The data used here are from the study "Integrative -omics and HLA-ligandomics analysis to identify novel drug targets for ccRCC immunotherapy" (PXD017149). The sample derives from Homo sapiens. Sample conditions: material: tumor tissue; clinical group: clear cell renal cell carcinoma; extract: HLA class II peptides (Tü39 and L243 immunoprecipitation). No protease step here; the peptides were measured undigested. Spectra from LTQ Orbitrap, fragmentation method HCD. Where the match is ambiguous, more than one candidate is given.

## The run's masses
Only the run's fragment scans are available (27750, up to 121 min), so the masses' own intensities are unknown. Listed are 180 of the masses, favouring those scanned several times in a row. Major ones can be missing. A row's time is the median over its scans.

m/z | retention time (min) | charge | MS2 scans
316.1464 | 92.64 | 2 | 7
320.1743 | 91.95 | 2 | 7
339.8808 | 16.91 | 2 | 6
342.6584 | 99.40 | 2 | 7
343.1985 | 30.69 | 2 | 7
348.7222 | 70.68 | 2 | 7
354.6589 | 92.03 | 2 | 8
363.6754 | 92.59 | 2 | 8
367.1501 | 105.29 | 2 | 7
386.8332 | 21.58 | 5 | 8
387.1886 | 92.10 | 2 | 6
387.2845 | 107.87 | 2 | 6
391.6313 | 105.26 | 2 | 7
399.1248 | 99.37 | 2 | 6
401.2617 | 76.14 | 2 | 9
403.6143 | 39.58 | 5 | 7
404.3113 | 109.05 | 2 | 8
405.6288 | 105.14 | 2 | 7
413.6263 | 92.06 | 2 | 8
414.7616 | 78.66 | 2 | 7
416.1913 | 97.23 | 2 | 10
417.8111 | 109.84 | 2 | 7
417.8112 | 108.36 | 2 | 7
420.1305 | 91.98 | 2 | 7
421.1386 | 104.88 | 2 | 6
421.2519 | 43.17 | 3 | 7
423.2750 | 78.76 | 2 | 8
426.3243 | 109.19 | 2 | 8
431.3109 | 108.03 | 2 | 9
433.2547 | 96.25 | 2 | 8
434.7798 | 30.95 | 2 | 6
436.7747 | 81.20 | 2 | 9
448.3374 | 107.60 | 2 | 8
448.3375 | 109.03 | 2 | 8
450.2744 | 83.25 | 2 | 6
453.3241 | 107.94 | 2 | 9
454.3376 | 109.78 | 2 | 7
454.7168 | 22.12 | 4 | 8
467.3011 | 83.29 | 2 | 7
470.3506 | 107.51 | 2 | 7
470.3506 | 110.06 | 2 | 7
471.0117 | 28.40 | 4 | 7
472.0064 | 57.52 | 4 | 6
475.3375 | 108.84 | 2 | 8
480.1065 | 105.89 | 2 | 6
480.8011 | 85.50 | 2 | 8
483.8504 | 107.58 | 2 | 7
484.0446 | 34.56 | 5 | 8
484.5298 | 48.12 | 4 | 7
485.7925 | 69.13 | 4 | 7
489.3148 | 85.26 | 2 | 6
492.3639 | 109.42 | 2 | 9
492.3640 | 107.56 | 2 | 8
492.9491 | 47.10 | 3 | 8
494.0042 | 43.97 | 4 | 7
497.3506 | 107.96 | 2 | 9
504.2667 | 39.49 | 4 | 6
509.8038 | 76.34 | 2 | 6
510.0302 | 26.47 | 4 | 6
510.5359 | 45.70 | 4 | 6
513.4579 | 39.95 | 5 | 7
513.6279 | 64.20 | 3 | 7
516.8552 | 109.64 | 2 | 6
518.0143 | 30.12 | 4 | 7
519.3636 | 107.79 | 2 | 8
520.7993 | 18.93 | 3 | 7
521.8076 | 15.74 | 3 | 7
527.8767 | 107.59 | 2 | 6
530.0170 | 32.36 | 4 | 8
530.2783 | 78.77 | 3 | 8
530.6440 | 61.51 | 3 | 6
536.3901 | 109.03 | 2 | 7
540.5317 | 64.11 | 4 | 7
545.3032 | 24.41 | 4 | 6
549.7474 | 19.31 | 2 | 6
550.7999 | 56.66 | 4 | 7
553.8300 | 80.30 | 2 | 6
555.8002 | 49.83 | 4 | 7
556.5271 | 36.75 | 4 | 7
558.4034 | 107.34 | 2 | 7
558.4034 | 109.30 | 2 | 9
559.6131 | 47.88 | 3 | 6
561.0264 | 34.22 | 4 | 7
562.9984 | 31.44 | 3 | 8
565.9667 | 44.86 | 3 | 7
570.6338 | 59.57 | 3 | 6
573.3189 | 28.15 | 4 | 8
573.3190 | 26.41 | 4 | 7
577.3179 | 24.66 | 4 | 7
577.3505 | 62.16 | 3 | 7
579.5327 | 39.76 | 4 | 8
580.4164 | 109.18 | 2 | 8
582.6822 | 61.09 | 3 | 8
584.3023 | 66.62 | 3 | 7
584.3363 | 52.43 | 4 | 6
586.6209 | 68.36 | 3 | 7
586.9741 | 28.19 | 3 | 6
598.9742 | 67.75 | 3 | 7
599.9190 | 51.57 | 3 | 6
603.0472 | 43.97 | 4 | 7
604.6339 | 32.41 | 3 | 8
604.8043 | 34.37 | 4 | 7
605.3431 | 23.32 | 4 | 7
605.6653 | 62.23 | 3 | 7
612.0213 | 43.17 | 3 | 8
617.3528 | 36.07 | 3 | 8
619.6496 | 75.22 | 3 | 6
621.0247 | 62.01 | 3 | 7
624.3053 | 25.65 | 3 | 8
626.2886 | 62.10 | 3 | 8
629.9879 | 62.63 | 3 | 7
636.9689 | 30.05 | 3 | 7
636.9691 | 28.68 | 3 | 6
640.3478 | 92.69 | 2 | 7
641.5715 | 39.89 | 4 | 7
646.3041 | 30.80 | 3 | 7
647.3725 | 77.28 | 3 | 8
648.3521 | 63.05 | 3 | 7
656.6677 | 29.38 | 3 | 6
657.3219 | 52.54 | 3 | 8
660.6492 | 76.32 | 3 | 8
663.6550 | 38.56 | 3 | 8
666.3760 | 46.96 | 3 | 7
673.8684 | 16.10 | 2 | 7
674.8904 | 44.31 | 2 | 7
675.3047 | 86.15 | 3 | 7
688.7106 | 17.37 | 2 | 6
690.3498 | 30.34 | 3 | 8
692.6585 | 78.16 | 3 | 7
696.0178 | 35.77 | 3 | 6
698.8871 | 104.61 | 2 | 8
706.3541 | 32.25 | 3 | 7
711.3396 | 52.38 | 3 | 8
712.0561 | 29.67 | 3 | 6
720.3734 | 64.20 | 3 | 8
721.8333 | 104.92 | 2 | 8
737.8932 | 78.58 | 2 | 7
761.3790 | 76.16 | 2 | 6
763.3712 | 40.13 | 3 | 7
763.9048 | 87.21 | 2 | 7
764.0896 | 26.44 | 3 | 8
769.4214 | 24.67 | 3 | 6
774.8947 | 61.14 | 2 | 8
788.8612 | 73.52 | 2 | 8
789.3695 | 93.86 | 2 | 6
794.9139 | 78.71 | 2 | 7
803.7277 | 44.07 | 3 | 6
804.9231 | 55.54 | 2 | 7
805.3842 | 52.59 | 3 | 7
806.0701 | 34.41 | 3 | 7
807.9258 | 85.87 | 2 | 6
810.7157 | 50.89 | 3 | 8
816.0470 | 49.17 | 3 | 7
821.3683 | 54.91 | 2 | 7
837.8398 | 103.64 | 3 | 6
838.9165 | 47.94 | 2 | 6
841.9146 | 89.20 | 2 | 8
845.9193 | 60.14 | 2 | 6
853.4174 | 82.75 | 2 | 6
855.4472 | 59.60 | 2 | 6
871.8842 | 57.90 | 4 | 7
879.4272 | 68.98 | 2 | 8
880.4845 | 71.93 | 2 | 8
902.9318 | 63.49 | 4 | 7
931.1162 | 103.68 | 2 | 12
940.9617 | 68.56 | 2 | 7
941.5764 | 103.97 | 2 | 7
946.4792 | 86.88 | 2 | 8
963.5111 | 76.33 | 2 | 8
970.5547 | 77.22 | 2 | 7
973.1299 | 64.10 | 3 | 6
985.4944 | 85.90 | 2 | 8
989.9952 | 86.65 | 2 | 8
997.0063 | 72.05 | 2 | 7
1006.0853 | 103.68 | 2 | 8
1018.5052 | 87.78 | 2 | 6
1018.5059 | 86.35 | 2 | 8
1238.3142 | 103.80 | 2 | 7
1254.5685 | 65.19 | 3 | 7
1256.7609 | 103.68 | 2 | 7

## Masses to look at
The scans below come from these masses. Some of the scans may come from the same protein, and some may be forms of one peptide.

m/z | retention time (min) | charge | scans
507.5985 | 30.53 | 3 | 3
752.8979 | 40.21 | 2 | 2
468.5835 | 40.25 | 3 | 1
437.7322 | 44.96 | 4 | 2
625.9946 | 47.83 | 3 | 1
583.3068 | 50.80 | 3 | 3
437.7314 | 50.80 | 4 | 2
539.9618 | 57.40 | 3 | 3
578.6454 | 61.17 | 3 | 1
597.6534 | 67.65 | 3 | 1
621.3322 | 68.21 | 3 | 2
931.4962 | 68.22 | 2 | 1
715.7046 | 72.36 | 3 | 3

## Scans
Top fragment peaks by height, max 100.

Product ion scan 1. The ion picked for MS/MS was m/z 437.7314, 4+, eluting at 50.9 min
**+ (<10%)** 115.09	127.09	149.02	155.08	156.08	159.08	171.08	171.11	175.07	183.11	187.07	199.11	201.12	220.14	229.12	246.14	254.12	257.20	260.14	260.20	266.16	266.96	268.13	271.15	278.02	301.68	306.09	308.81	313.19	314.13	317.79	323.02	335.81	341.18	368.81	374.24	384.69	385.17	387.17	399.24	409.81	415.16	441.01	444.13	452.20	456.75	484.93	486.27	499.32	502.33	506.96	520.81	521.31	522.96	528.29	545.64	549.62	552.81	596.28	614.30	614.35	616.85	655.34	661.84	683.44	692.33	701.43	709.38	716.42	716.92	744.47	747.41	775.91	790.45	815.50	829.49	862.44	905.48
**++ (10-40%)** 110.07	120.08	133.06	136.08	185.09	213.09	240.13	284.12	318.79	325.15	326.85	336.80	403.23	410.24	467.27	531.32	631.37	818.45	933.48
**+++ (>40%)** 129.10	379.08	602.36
Interpreted peaks: y1 133.06 | y5 631.37 | a2 171.11 | y4 502.33 | y3 374.24 | y11^2 616.85 | b2 199.11 | y15^3 549.62 | y10^2 552.81 | b8-H2O^2 384.69 | y2 246.14 | y6 744.47 | y2-NH3 229.12 | y13-NH3^2 709.38 | y7-H2O^2 399.24 | y7 815.50 | b3 314.13 | b4 385.17 | y10-CH4SO^2+i 521.31 | y10-CH4SO^2 520.81 | y5-NH3 614.35
Likeliest peptide: TPDAMKAAM(ox)ALEKKLN
Estimated confidence: 85%
Close rivals: none close

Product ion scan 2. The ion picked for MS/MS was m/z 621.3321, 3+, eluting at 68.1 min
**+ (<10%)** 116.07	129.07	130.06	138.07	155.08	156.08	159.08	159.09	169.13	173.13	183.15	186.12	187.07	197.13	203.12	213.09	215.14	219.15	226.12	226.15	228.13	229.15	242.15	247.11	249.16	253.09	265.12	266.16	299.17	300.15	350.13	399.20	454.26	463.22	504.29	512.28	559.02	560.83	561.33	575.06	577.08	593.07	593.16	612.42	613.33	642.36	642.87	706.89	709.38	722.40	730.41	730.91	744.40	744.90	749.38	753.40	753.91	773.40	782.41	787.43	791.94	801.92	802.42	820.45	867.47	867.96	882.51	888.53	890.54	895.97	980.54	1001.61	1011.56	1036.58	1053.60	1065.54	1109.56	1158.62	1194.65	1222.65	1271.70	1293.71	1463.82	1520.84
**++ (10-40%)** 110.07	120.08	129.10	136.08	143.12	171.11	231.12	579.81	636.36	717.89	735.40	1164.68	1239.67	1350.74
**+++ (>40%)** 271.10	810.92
Interpreted peaks: y2 271.10 | y13^2 810.92 | H immonium 110.07 | Y immonium 136.08 | y11^2 717.89 | int GL-CO 143.12 | F immonium 120.08 | y10^2 636.36 | int GL 171.11 | y9^2 579.81 | y3 399.20 | int GEY 350.13 | y12^2 782.41 | y13-H2O^2+i 802.42 | y2-H2O 253.09 | y15^2 895.97 | b2 129.07 | y9 1158.62 | y14^2+i 867.96 | int GE 187.07 | y13-H2O^2 801.92 | b3 242.15 | int LT-H2O 197.13 | y14^2 867.47 | int GLG 228.13 | y10 1271.70 | int LGE 300.15 | y7 882.51 | y8 1011.56 | y4 512.28 | int GE-CO 159.08 | int LGEY 463.22 | int LT 215.14 | y12-H2O^2 773.40 | y5 613.33 | int KH 266.16 | b14-H2O^2 787.43 | y6-NH3 709.38 | b4 299.17
Likeliest peptide: AGLGEYLFERLTLKHD
Estimated confidence: 99%
Close rivals: none close

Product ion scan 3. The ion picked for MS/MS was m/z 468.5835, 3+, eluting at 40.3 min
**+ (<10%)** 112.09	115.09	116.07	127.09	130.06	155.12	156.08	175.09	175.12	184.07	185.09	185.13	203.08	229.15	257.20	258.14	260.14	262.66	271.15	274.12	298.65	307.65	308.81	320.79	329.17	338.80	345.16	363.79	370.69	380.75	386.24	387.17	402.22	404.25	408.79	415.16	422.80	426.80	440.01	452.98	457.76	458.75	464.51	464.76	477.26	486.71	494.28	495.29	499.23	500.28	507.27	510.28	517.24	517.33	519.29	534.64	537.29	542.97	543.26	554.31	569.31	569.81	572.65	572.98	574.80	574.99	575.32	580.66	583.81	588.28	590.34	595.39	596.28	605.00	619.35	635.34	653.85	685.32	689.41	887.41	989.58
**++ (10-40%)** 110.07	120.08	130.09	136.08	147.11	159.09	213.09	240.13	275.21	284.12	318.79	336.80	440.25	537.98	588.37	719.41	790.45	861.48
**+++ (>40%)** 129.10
Interpreted peaks: y1-H2O 129.10 | b3 284.12 | y5 588.37 | y1 147.11 | y2 275.21 | y8 861.48 | y7 790.45 | y6 719.41 | y1-NH3 130.09 | b2 213.09 | y4 517.33 | y12^2 653.85 | a2 185.09 | y3 404.25 | b4 415.16 | b6-H2O^2 298.65 | y2-H2O 257.20 | y3-H2O 386.24 | int AMKA 402.22 | y9^2 495.29 | int AAM 274.12 | b6^2 307.65 | y9 989.58 | b5 543.26 | b6-H2O 596.28 | b9 887.41 | a4 387.17 | int AAMA 345.16
Likeliest peptide: PDAMKAAMALEKK
Estimated confidence: 99%
Close rivals: none close

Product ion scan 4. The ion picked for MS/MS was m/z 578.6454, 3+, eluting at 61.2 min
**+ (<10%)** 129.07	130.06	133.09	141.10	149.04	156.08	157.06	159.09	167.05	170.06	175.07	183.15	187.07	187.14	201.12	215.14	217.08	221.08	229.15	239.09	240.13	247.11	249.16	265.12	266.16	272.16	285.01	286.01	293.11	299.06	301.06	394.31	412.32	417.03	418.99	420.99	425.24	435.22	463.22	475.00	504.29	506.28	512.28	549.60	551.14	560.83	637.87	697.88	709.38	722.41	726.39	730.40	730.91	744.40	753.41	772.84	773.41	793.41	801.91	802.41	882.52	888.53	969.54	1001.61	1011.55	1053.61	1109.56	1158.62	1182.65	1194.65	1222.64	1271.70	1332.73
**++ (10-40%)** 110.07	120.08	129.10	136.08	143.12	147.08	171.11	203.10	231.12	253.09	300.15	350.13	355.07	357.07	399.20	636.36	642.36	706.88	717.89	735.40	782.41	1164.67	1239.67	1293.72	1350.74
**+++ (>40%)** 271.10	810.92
Compared with scan 2, this peptide measures about 128.06 Da lighter. Recurring here: that scan's y7, y8, y9, y10, y10^2, y11^2, y12^2 and y13^2. Shifted by that mass: scan 2's b4 to 171.11 (b2 here).
Interpreted peaks: y2 271.10 | y13^2 810.92 | H immonium 110.07 | b2 171.11 | y11^2 717.89 | Y immonium 136.08 | y10^2 636.36 | y12^2 782.41 | b3 300.15 | F immonium 120.08 | a2 143.12 | y2-H2O 253.09 | int GEY 350.13 | y3 399.20 | y13-H2O^2+i 802.41 | y9 1158.62 | b10 1222.64 | y13-H2O^2 801.91 | int GE 187.07 | int EY 293.11 | int EY-CO 265.12 | b4 463.22 | y8^2 506.28 | y12-H2O^2 773.41 | a4 435.22 | y8 1011.55 | y4 512.28 | y10 1271.70 | y6-NH3 709.38 | int LT 215.14 | y7 882.52 | a10 1194.65 | int KH 266.16 | a3 272.16 | int LT-CO 187.14
Likeliest peptide: LGEYLFERLTLKHD
Estimated confidence: 99%
Close rivals: none close

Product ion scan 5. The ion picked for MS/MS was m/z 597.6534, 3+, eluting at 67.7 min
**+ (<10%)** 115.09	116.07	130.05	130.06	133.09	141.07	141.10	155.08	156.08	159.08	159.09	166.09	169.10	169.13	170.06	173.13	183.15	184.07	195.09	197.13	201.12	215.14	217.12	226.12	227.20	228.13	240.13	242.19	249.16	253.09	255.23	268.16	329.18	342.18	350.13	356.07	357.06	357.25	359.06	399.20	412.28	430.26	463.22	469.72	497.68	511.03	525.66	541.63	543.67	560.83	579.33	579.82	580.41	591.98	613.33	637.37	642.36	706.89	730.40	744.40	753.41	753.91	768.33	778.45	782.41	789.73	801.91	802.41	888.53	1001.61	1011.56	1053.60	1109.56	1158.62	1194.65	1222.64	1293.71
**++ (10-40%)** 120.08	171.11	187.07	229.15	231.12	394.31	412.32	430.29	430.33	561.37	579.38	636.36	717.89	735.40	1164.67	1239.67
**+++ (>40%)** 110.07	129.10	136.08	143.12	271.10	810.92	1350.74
Against scan 4, this peptide measures about 57.02 Da heavier. Shared peaks include scan 4's y2, y3, y8, y9, y10^2, y11^2, y12^2 and y13^2. Moved by the same mass: scan 4's b2 to 228.13 (b3 here).
Interpreted peaks: a2 143.12 | y2 271.10 | y13^2 810.92 | H immonium 110.07 | Y immonium 136.08 | F immonium 120.08 | b2 171.11 | y11^2 717.89 | y10^2 636.36 | int GE 187.07 | int GEY 350.13 | b3 228.13 | y2-H2O 253.09 | y9^2 579.82 | y3 399.20 | y9 1158.62 | y12^2 782.41 | int GE-CO 159.08 | int LT 215.14 | y13-H2O^2 801.91 | int LT-H2O 197.13 | int LK 242.19 | int LGEY 463.22 | y5 613.33 | y8 1011.56
Likeliest peptide: GLGEYLFERLTLKHD
Estimated confidence: 99%
Close rivals: none close

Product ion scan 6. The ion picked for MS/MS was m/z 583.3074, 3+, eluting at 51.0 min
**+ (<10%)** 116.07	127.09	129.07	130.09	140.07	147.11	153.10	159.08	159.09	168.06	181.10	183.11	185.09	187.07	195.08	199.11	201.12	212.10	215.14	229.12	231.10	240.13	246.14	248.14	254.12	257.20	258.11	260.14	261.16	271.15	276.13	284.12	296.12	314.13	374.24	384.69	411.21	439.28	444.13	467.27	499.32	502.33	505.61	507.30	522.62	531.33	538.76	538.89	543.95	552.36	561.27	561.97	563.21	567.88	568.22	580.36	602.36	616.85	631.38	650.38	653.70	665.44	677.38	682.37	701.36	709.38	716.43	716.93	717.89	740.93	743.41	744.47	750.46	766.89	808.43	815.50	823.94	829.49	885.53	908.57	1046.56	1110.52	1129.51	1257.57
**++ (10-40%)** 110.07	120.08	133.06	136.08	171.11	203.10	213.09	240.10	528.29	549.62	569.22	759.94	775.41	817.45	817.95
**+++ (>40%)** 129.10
The same neutral mass as scan 1, in a different charge state and at about the same time. Shared peaks include scan 1's y1, y2, y3, y4, y5, y7, y11^2 and y15^3.
Interpreted peaks: y15^3 549.62 | a2 171.11 | y1 133.06 | y14^2 775.41 | b2 199.11 | y5 631.38 | y13^2 717.89 | y13-NH3^2 709.38 | y2-NH3 229.12 | y14-CH4SO^2 743.41 | y3 374.24 | y14-NH3^2 766.89 | b8-H2O^2 384.69 | y11^2 616.85 | y4 502.33 | b3 314.13 | parent-CH4SO^3 561.97 | b3-H2O 296.12 | y7 815.50 | y15^2 823.94 | y12^2 682.37 | b15^2 808.43 | y2 246.14 | b2-H2O 181.10 | y12-CH4SO^2 650.38
Likeliest peptide: TPDAMKAAM(ox)ALEKKLN
Estimated confidence: 95%
Close rivals: none close

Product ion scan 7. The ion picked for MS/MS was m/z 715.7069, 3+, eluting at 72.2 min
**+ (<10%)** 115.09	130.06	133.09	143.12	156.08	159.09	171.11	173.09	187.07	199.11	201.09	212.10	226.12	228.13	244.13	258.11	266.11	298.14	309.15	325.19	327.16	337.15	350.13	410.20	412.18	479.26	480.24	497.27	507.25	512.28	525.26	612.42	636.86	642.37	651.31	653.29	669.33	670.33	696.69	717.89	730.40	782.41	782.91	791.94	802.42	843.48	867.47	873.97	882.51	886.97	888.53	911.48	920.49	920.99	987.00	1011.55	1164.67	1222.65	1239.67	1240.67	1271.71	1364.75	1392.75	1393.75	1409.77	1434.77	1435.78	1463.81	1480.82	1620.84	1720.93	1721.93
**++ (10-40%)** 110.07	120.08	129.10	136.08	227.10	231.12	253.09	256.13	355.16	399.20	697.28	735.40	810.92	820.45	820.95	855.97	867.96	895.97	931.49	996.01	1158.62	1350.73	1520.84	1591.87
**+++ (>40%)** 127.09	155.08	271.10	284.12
Relative to scan 2, this peptide measures about 283.12 Da heavier. Recurring here: that scan's y8, y9, y10, y11^2, y12^2, y13^2, y14^2 and y15^2. Shifted by that mass: that scan's b2 to 412.18 (b5 here), b3 to 525.26 (b6 here).
Interpreted peaks: y2 271.10 | a2 127.09 | b2 155.08 | b3 284.12 | H immonium 110.07 | y15^2 895.97 | y16^2 931.49 | y13^2 810.92 | Y immonium 136.08 | F immonium 120.08 | y3 399.20 | y17^2 996.01 | int PE 227.10 | y9 1158.62 | a3 256.13 | y14^2+i 867.96 | b4 355.16 | y2-H2O 253.09 | int PEA 298.14 | int EA 201.09 | b3-H2O 266.11 | int PE-CO 199.11 | a6 497.27 | a4 327.16 | y14^2 867.47 | y17-H2O^2 987.00 | y10 1271.71 | b6-H2O 507.25 | y11+i 1435.78 | y11^2 717.89 | int GEY 350.13 | int GE 187.07 | b5 412.18 | y7 882.51 | int EA-CO 173.09 | y11 1434.77 | y8 1011.55 | int GL-CO 143.12 | y4 512.28 | y13 1620.84 | y12^2+i 782.91 | b6 525.26 | int EAG 258.11 | y12^2 782.41 | int GL 171.11 | int GLG 228.13 | y15-H2O^2 886.97 | y18^3 696.69 | b4-H2O 337.15
Likeliest peptide: GPEAGLGEYLFERLTLKHD
Estimated confidence: 99%
Close rivals: none close

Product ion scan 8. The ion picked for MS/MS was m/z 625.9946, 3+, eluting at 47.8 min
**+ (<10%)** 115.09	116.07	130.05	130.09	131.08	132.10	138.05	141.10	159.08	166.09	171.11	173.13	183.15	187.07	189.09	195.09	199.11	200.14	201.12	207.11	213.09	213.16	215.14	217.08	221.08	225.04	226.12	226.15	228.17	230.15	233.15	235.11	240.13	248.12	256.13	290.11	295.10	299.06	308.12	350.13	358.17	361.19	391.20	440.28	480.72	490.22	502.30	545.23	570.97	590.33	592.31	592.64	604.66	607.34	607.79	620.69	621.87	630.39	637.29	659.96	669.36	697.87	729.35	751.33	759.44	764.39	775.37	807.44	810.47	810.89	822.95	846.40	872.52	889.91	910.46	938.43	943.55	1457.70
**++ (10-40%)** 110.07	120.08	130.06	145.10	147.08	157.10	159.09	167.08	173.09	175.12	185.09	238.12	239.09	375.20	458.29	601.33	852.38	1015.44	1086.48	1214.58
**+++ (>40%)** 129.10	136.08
Compared with scan 6, the neutral mass is about 128.06 Da heavier. Recurring here: scan 6's b2. Moved by the same mass, divided by the ion's charge: that scan's y3 to 502.30 (y4 here), y4 to 630.39 (y5 here), y5 to 759.44 (y6 here), y7 to 943.55 (y8 here), y15^3 to 592.31 (y16^3 here).
Interpreted peaks: y1 147.08 | y1-NH3 130.05 | a2 171.11 | y6 759.44 | y16^3+i 592.64 | b2 199.11 | parent-CH4SO^3 604.66 | y16^3 592.31 | y5 630.39 | b7^2 358.17 | y8 943.55 | y7 872.52 | y4 502.30
Likeliest peptide: TPDAMKAAM(ox)ALEKKLNQ
Estimated confidence: 65%
Close rivals: TPDAM(ox)KAAMALEKKLNQ (prob. 25%)

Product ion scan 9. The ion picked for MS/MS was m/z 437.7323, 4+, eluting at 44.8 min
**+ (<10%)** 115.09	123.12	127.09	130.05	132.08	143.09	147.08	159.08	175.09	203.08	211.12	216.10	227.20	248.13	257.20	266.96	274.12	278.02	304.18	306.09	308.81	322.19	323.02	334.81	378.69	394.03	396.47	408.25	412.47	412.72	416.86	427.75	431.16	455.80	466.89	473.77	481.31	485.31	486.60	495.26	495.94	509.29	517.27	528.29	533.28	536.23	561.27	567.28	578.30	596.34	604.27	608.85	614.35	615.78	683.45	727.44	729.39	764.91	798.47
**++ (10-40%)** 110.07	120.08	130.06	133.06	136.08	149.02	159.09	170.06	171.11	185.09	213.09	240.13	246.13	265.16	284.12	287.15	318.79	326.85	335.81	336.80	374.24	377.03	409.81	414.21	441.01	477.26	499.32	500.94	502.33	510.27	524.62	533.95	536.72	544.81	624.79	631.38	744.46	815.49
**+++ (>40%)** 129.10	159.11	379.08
Same neutral mass as scan 6, in a different charge state, but 6 min earlier. A modification may sit on another residue here, which would move the fragments between the two sites. Recurring here: scan 6's y1, y3, y4, y5 and y7.
Interpreted peaks: y4 502.33 | y5 631.38 | y1 133.06 | y3 374.24 | y7 815.49 | a2 171.11 | y6 744.46 | y10^2 544.81 | y15^4+i 412.72 | y15^4 412.47 | y9^2 509.29 | y7-NH3 798.47 | y7^2 408.25 | y11^2 608.85 | y5-NH3 614.35 | y4-NH3 485.31 | y8^2 473.77 | y14^3 517.27
Likeliest peptide: TPDAM(ox)KAAMALEKKLN
Estimated confidence: 99%
Close rivals: none close

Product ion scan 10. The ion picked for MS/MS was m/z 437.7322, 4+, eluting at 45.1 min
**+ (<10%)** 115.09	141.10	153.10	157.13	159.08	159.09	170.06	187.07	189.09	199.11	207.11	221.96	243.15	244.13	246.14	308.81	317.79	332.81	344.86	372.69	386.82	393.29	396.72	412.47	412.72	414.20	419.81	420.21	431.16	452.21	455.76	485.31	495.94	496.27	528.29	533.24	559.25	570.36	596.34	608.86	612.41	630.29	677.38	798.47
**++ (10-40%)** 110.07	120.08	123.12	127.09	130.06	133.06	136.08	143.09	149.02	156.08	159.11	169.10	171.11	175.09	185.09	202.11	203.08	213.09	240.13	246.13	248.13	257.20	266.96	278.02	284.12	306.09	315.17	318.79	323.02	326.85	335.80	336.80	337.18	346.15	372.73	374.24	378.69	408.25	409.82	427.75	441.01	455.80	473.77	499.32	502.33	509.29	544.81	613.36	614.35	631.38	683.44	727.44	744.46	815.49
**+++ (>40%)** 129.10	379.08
The same precursor as scan 9 and at about the same time. Recurring here: that scan's y6, y7, y7^2, y8^2, y9^2, y10^2, y11^2 and y15^4.
Interpreted peaks: y5 631.38 | y4 502.33 | y3 374.24 | y1 133.06 | y7 815.49 | y6 744.46 | a2 171.11 | y10^2 544.81 | y9^2 509.29 | y5-NH3 614.35 | y7^2 408.25 | y6-NH3 727.44 | y5-H2O 613.36 | y6^2 372.73 | y8^2 473.77 | y4-NH3 485.31 | y11^2 608.86 | y7-NH3 798.47 | y15^4 412.47 | y15^4+i 412.72 | b2 199.11 | y2 246.14
Likeliest peptide: TPDAM(ox)KAAMALEKKLN
Estimated confidence: 99%
Close rivals: none close

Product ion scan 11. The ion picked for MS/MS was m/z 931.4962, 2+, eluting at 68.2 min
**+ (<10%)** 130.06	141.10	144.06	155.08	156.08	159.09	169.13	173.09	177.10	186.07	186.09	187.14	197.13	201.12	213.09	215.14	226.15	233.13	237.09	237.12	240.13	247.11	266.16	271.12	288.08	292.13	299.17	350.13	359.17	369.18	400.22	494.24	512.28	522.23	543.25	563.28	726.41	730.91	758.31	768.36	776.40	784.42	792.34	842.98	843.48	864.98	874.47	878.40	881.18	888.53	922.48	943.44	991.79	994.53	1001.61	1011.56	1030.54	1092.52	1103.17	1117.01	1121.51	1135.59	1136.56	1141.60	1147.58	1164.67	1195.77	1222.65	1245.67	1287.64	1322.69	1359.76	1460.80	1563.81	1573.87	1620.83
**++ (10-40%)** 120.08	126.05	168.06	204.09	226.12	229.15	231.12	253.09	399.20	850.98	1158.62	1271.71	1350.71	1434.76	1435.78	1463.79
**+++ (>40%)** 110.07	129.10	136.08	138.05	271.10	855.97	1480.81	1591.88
The same neutral mass as scan 2, in a different charge state and at about the same time. The peaks in common include scan 2's b4, y2, y3, y4, y8, y9 and y10.
Interpreted peaks: y2 271.10 | b14 1591.88 | H immonium 110.07 | b15-H2O^2 855.97 | Y immonium 136.08 | F immonium 120.08 | a13 1435.78 | y9 1158.62 | y10 1271.71 | y2-H2O 253.09 | y11 1434.76 | y3 399.20 | b13 1463.79 | b12 1350.71 | parent-H2O^2 922.48 | y13 1620.83 | int LT-H2O 197.13 | b4 299.17 | y8 1011.56 | int KH 266.16 | y12 1563.81 | y4 512.28 | b10 1136.56 | int GEY 350.13 | int LT-CO 187.14 | y9-NH3 1141.60 | b15^2 864.98 | b14-H2O 1573.87 | y8-NH3 994.53 | int LT 215.14 | y6 726.41
Likeliest peptide: AGLGEYLFERLTLKHD
Estimated confidence: 99%
Close rivals: none close

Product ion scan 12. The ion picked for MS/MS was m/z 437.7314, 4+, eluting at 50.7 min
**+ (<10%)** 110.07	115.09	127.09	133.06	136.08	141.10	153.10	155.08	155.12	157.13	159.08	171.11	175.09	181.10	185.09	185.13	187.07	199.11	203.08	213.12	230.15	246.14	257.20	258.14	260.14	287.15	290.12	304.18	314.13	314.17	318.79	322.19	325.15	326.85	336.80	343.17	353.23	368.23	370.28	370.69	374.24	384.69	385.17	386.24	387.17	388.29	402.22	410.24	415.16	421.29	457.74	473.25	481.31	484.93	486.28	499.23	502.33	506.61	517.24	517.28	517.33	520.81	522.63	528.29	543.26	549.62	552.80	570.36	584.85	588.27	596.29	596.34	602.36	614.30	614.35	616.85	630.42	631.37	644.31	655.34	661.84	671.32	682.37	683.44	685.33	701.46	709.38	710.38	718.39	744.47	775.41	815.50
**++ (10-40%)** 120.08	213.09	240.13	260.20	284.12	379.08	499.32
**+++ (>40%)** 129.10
Same precursor as scan 1 and at about the same time. The peaks in common include scan 1's y2, y3, y4, y5, y7, y10^2, y11^2 and y15^3.
Interpreted peaks: y5 631.37 | y1 133.06 | b8-H2O^2 384.69 | y4 502.33 | y3 374.24 | a2 171.11 | y11^2 616.85 | b2 199.11 | y8-NH3^2 473.25 | b4 385.17 | b3 314.13 | y5-NH3 614.35 | y7 815.50 | y14^2 775.41 | y13-NH3^2 709.38 | b6 644.31 | b2-H2O 181.10 | y2 246.14 | y10^2 552.80 | y15^3 549.62 | y12^2 682.37 | y11-CH4SO^2 584.85
Likeliest peptide: TPDAMKAAM(ox)ALEKKLN
Estimated confidence: 99%
Close rivals: none close

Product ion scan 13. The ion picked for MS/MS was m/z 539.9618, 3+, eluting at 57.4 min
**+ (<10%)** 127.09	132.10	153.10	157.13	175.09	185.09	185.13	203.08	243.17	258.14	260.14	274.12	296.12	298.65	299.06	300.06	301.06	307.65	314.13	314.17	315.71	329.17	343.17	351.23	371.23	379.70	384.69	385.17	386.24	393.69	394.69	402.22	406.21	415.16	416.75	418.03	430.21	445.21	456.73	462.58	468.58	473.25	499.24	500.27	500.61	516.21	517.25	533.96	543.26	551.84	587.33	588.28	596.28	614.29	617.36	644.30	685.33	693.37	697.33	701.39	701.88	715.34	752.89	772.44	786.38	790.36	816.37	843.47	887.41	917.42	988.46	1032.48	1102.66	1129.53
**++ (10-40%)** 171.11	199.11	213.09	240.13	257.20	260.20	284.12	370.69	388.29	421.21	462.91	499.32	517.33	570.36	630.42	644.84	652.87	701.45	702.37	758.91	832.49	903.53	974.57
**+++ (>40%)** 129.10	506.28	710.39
Against scan 1, the neutral mass is about 130.03 Da lighter. Shared peaks include scan 1's b2, b3 and b4. Moved by the same mass, divided by the ion's charge: that scan's y11^2 to 551.84 (y10^2 here), y15^3 to 506.28 (y14^3 here).
Interpreted peaks: y14^3 506.28 | y13^2 710.39 | y2 260.20 | a2 171.11 | y6 701.45 | y3 388.29 | int EK-H2O 240.13 | y5 630.42 | y4 517.33 | b2 199.11 | int PD 213.09 | y12^2 652.87 | y14^2 758.91 | int KK 257.20 | y9 974.57 | int PDA 284.12 | y7 832.49 | y4-H2O 499.32 | y8 903.53 | b8 786.38 | b3 314.13 | y10^2 551.84 | b4 385.17 | int AM-CO 175.09 | int PDAM 415.16 | y11^2 617.36 | y7^2 416.75 | y1 132.10 | y13-NH3^2 701.88 | int EK 258.14 | int AMKA 402.22 | int MALE 445.21 | int PD-CO 185.09 | int EKK 386.24 | y6^2 351.23 | int MK 260.14 | int AM 203.08 | b8-H2O^2 384.69 | b5 516.21 | int PDAMK 543.26 | y10 1102.66 | int PDAMKA 614.29 | b10 988.46 | y2-NH3 243.17 | parent-H2O^3 533.96 | b7 715.34 | int AL 185.13 | y5^2 315.71 | b3-H2O 296.12 | int ALE 314.17 | int AL-CO 157.13 | b9 917.42 | int LEK 371.23 | int AAM 274.12 | b8^2 393.69 | b7-H2O 697.33 | b6 644.30
Likeliest peptide: TPDAMKAAMALEKKL
Estimated confidence: 99%
Close rivals: none close

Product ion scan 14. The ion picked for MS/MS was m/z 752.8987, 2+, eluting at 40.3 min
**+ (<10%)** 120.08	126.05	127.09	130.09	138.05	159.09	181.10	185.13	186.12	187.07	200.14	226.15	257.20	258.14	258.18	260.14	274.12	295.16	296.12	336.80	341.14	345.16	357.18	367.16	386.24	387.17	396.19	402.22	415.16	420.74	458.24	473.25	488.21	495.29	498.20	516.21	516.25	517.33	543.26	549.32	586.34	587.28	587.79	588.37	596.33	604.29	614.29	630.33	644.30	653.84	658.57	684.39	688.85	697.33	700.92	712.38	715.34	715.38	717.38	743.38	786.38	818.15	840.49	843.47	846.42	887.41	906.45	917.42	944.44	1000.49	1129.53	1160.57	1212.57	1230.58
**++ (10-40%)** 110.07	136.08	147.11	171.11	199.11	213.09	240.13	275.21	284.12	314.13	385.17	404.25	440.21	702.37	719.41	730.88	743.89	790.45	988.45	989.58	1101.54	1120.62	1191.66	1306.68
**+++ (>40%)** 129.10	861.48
Against scan 3, the neutral mass is about 101.05 Da heavier. The peaks in common include that scan's y4, y5, y6, y7, y8, y9, y9^2 and y12^2. Moved by the same mass: that scan's b2 to 314.13 (b3 here), b3 to 385.17 (b4 here), b4 to 516.21 (b5 here), b9 to 988.45 (b10 here).
Interpreted peaks: y1-H2O 129.10 | y8 861.48 | y2 275.21 | y9 989.58 | b4 385.17 | int EK-H2O 240.13 | y13^2 702.37 | b3 314.13 | y7 790.45 | int PDA 284.12 | y10 1120.62 | a2 171.11 | y12 1306.68 | b11 1101.54 | int PD 213.09 | y1 147.11 | b10 988.45 | b2 199.11 | y11 1191.66 | y3 404.25 | y6 719.41 | parent-H2O^2 743.89 | y12^2 653.84 | b12 1230.58 | y5 588.37 | y8-H2O 843.47 | b5 516.21 | b3-H2O 296.12 | y3-H2O 386.24 | b9 917.42 | b8 786.38 | y4 517.33 | b5-H2O 498.20 | y11^2 596.33 | y2-H2O 257.20 | a5 488.21 | a4 357.18 | y1-NH3 130.09 | b7 715.34 | b7-H2O 697.33 | int AAMA 345.16 | int PDAM 415.16 | b4-H2O 367.16 | int AAM 274.12 | int KA 200.14 | int EK 258.14 | int PDAMK 543.26 | int PDAMKA 614.29 | int MK 260.14 | int AMKA 402.22 | y9^2 495.29 | b12-H2O 1212.57 | b2-H2O 181.10 | int AL 185.13 | int DA 187.07 | y2-NH3 258.18
Likeliest peptide: TPDAMKAAMALEKK
Estimated confidence: 99%
Close rivals: none close

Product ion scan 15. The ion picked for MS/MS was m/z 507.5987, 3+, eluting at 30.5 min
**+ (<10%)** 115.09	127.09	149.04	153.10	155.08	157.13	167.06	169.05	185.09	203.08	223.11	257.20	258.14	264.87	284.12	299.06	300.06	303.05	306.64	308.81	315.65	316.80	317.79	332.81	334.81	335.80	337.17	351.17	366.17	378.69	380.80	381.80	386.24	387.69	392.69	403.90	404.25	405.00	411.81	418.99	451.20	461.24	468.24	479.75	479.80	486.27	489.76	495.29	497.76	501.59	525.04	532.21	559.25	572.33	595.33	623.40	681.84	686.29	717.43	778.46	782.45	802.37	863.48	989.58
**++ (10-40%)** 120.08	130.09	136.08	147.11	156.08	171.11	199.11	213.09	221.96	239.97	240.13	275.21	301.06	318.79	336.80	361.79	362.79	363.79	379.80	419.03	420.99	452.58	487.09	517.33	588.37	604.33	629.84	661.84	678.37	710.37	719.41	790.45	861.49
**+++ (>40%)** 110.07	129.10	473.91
Relative to scan 14, this peptide measures about 15.99 Da heavier. Recurring here: scan 14's y3, y4, y5, y6, y7, y8, y9 and y9^2. Moved by the same mass, divided by the ion's charge: scan 14's b5 to 532.21, b8 to 802.37, y11^2 to 604.33, y12^2 to 661.84, y13^2 to 710.37.
Interpreted peaks: y1-H2O 129.10 | y13^3 473.91 | y2 275.21 | y5 588.37 | y12^2 661.84 | y7 790.45 | y6 719.41 | y1 147.11 | y8 861.49 | y13^2 710.37 | a2 171.11 | y12-CH4SO^2 629.84 | y1-NH3 130.09 | y4 517.33 | y11^2 604.33 | y13-CH4SO^2 678.37 | b2 199.11 | y11-CH4SO^2 572.33 | y9 989.58 | y3-H2O 386.24 | y2-H2O 257.20 | int PDA 284.12 | y3 404.25 | b8-H2O^2 392.69 | y9^2 495.29 | b7^2 366.17 | b8 802.37 | parent-CH4SO^3 486.27 | parent-H2O^3 501.59 | b5 532.21 | int PDAM(ox)K 559.25
Likeliest peptide: TPDAM(ox)KAAMALEKK
Estimated confidence: 99%
Close rivals: none close

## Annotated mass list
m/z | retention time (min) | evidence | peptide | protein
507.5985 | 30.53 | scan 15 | TPDAM(ox)KAAMALEKK | FTL
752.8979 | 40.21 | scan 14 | TPDAMKAAMALEKK | FTL
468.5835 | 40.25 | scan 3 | PDAMKAAMALEKK | FTL
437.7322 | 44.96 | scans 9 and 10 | TPDAM(ox)KAAMALEKKLN | FTL
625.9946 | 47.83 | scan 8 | TPDAMKAAM(ox)ALEKKLNQ (site uncertain) | FTL
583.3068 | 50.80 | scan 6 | TPDAMKAAM(ox)ALEKKLN | FTL
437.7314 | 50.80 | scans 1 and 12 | TPDAMKAAM(ox)ALEKKLN | FTL
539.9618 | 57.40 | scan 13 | TPDAMKAAMALEKKL | FTL
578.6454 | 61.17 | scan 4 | LGEYLFERLTLKHD | FTL
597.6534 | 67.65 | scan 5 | GLGEYLFERLTLKHD | FTL
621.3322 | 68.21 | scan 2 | AGLGEYLFERLTLKHD | FTL
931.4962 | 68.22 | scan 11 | AGLGEYLFERLTLKHD | FTL
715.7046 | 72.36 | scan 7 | GPEAGLGEYLFERLTLKHD | FTL

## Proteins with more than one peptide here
- Scans 1, 2, 3, 4, 5, 6, 7, 8, 9, 10, 11, 12, 13, 14 and 15: 9 peptides of Ferritin light chain (FTL, P02792). These scans cover residues 93-109 and 157-175 of its 175 residues.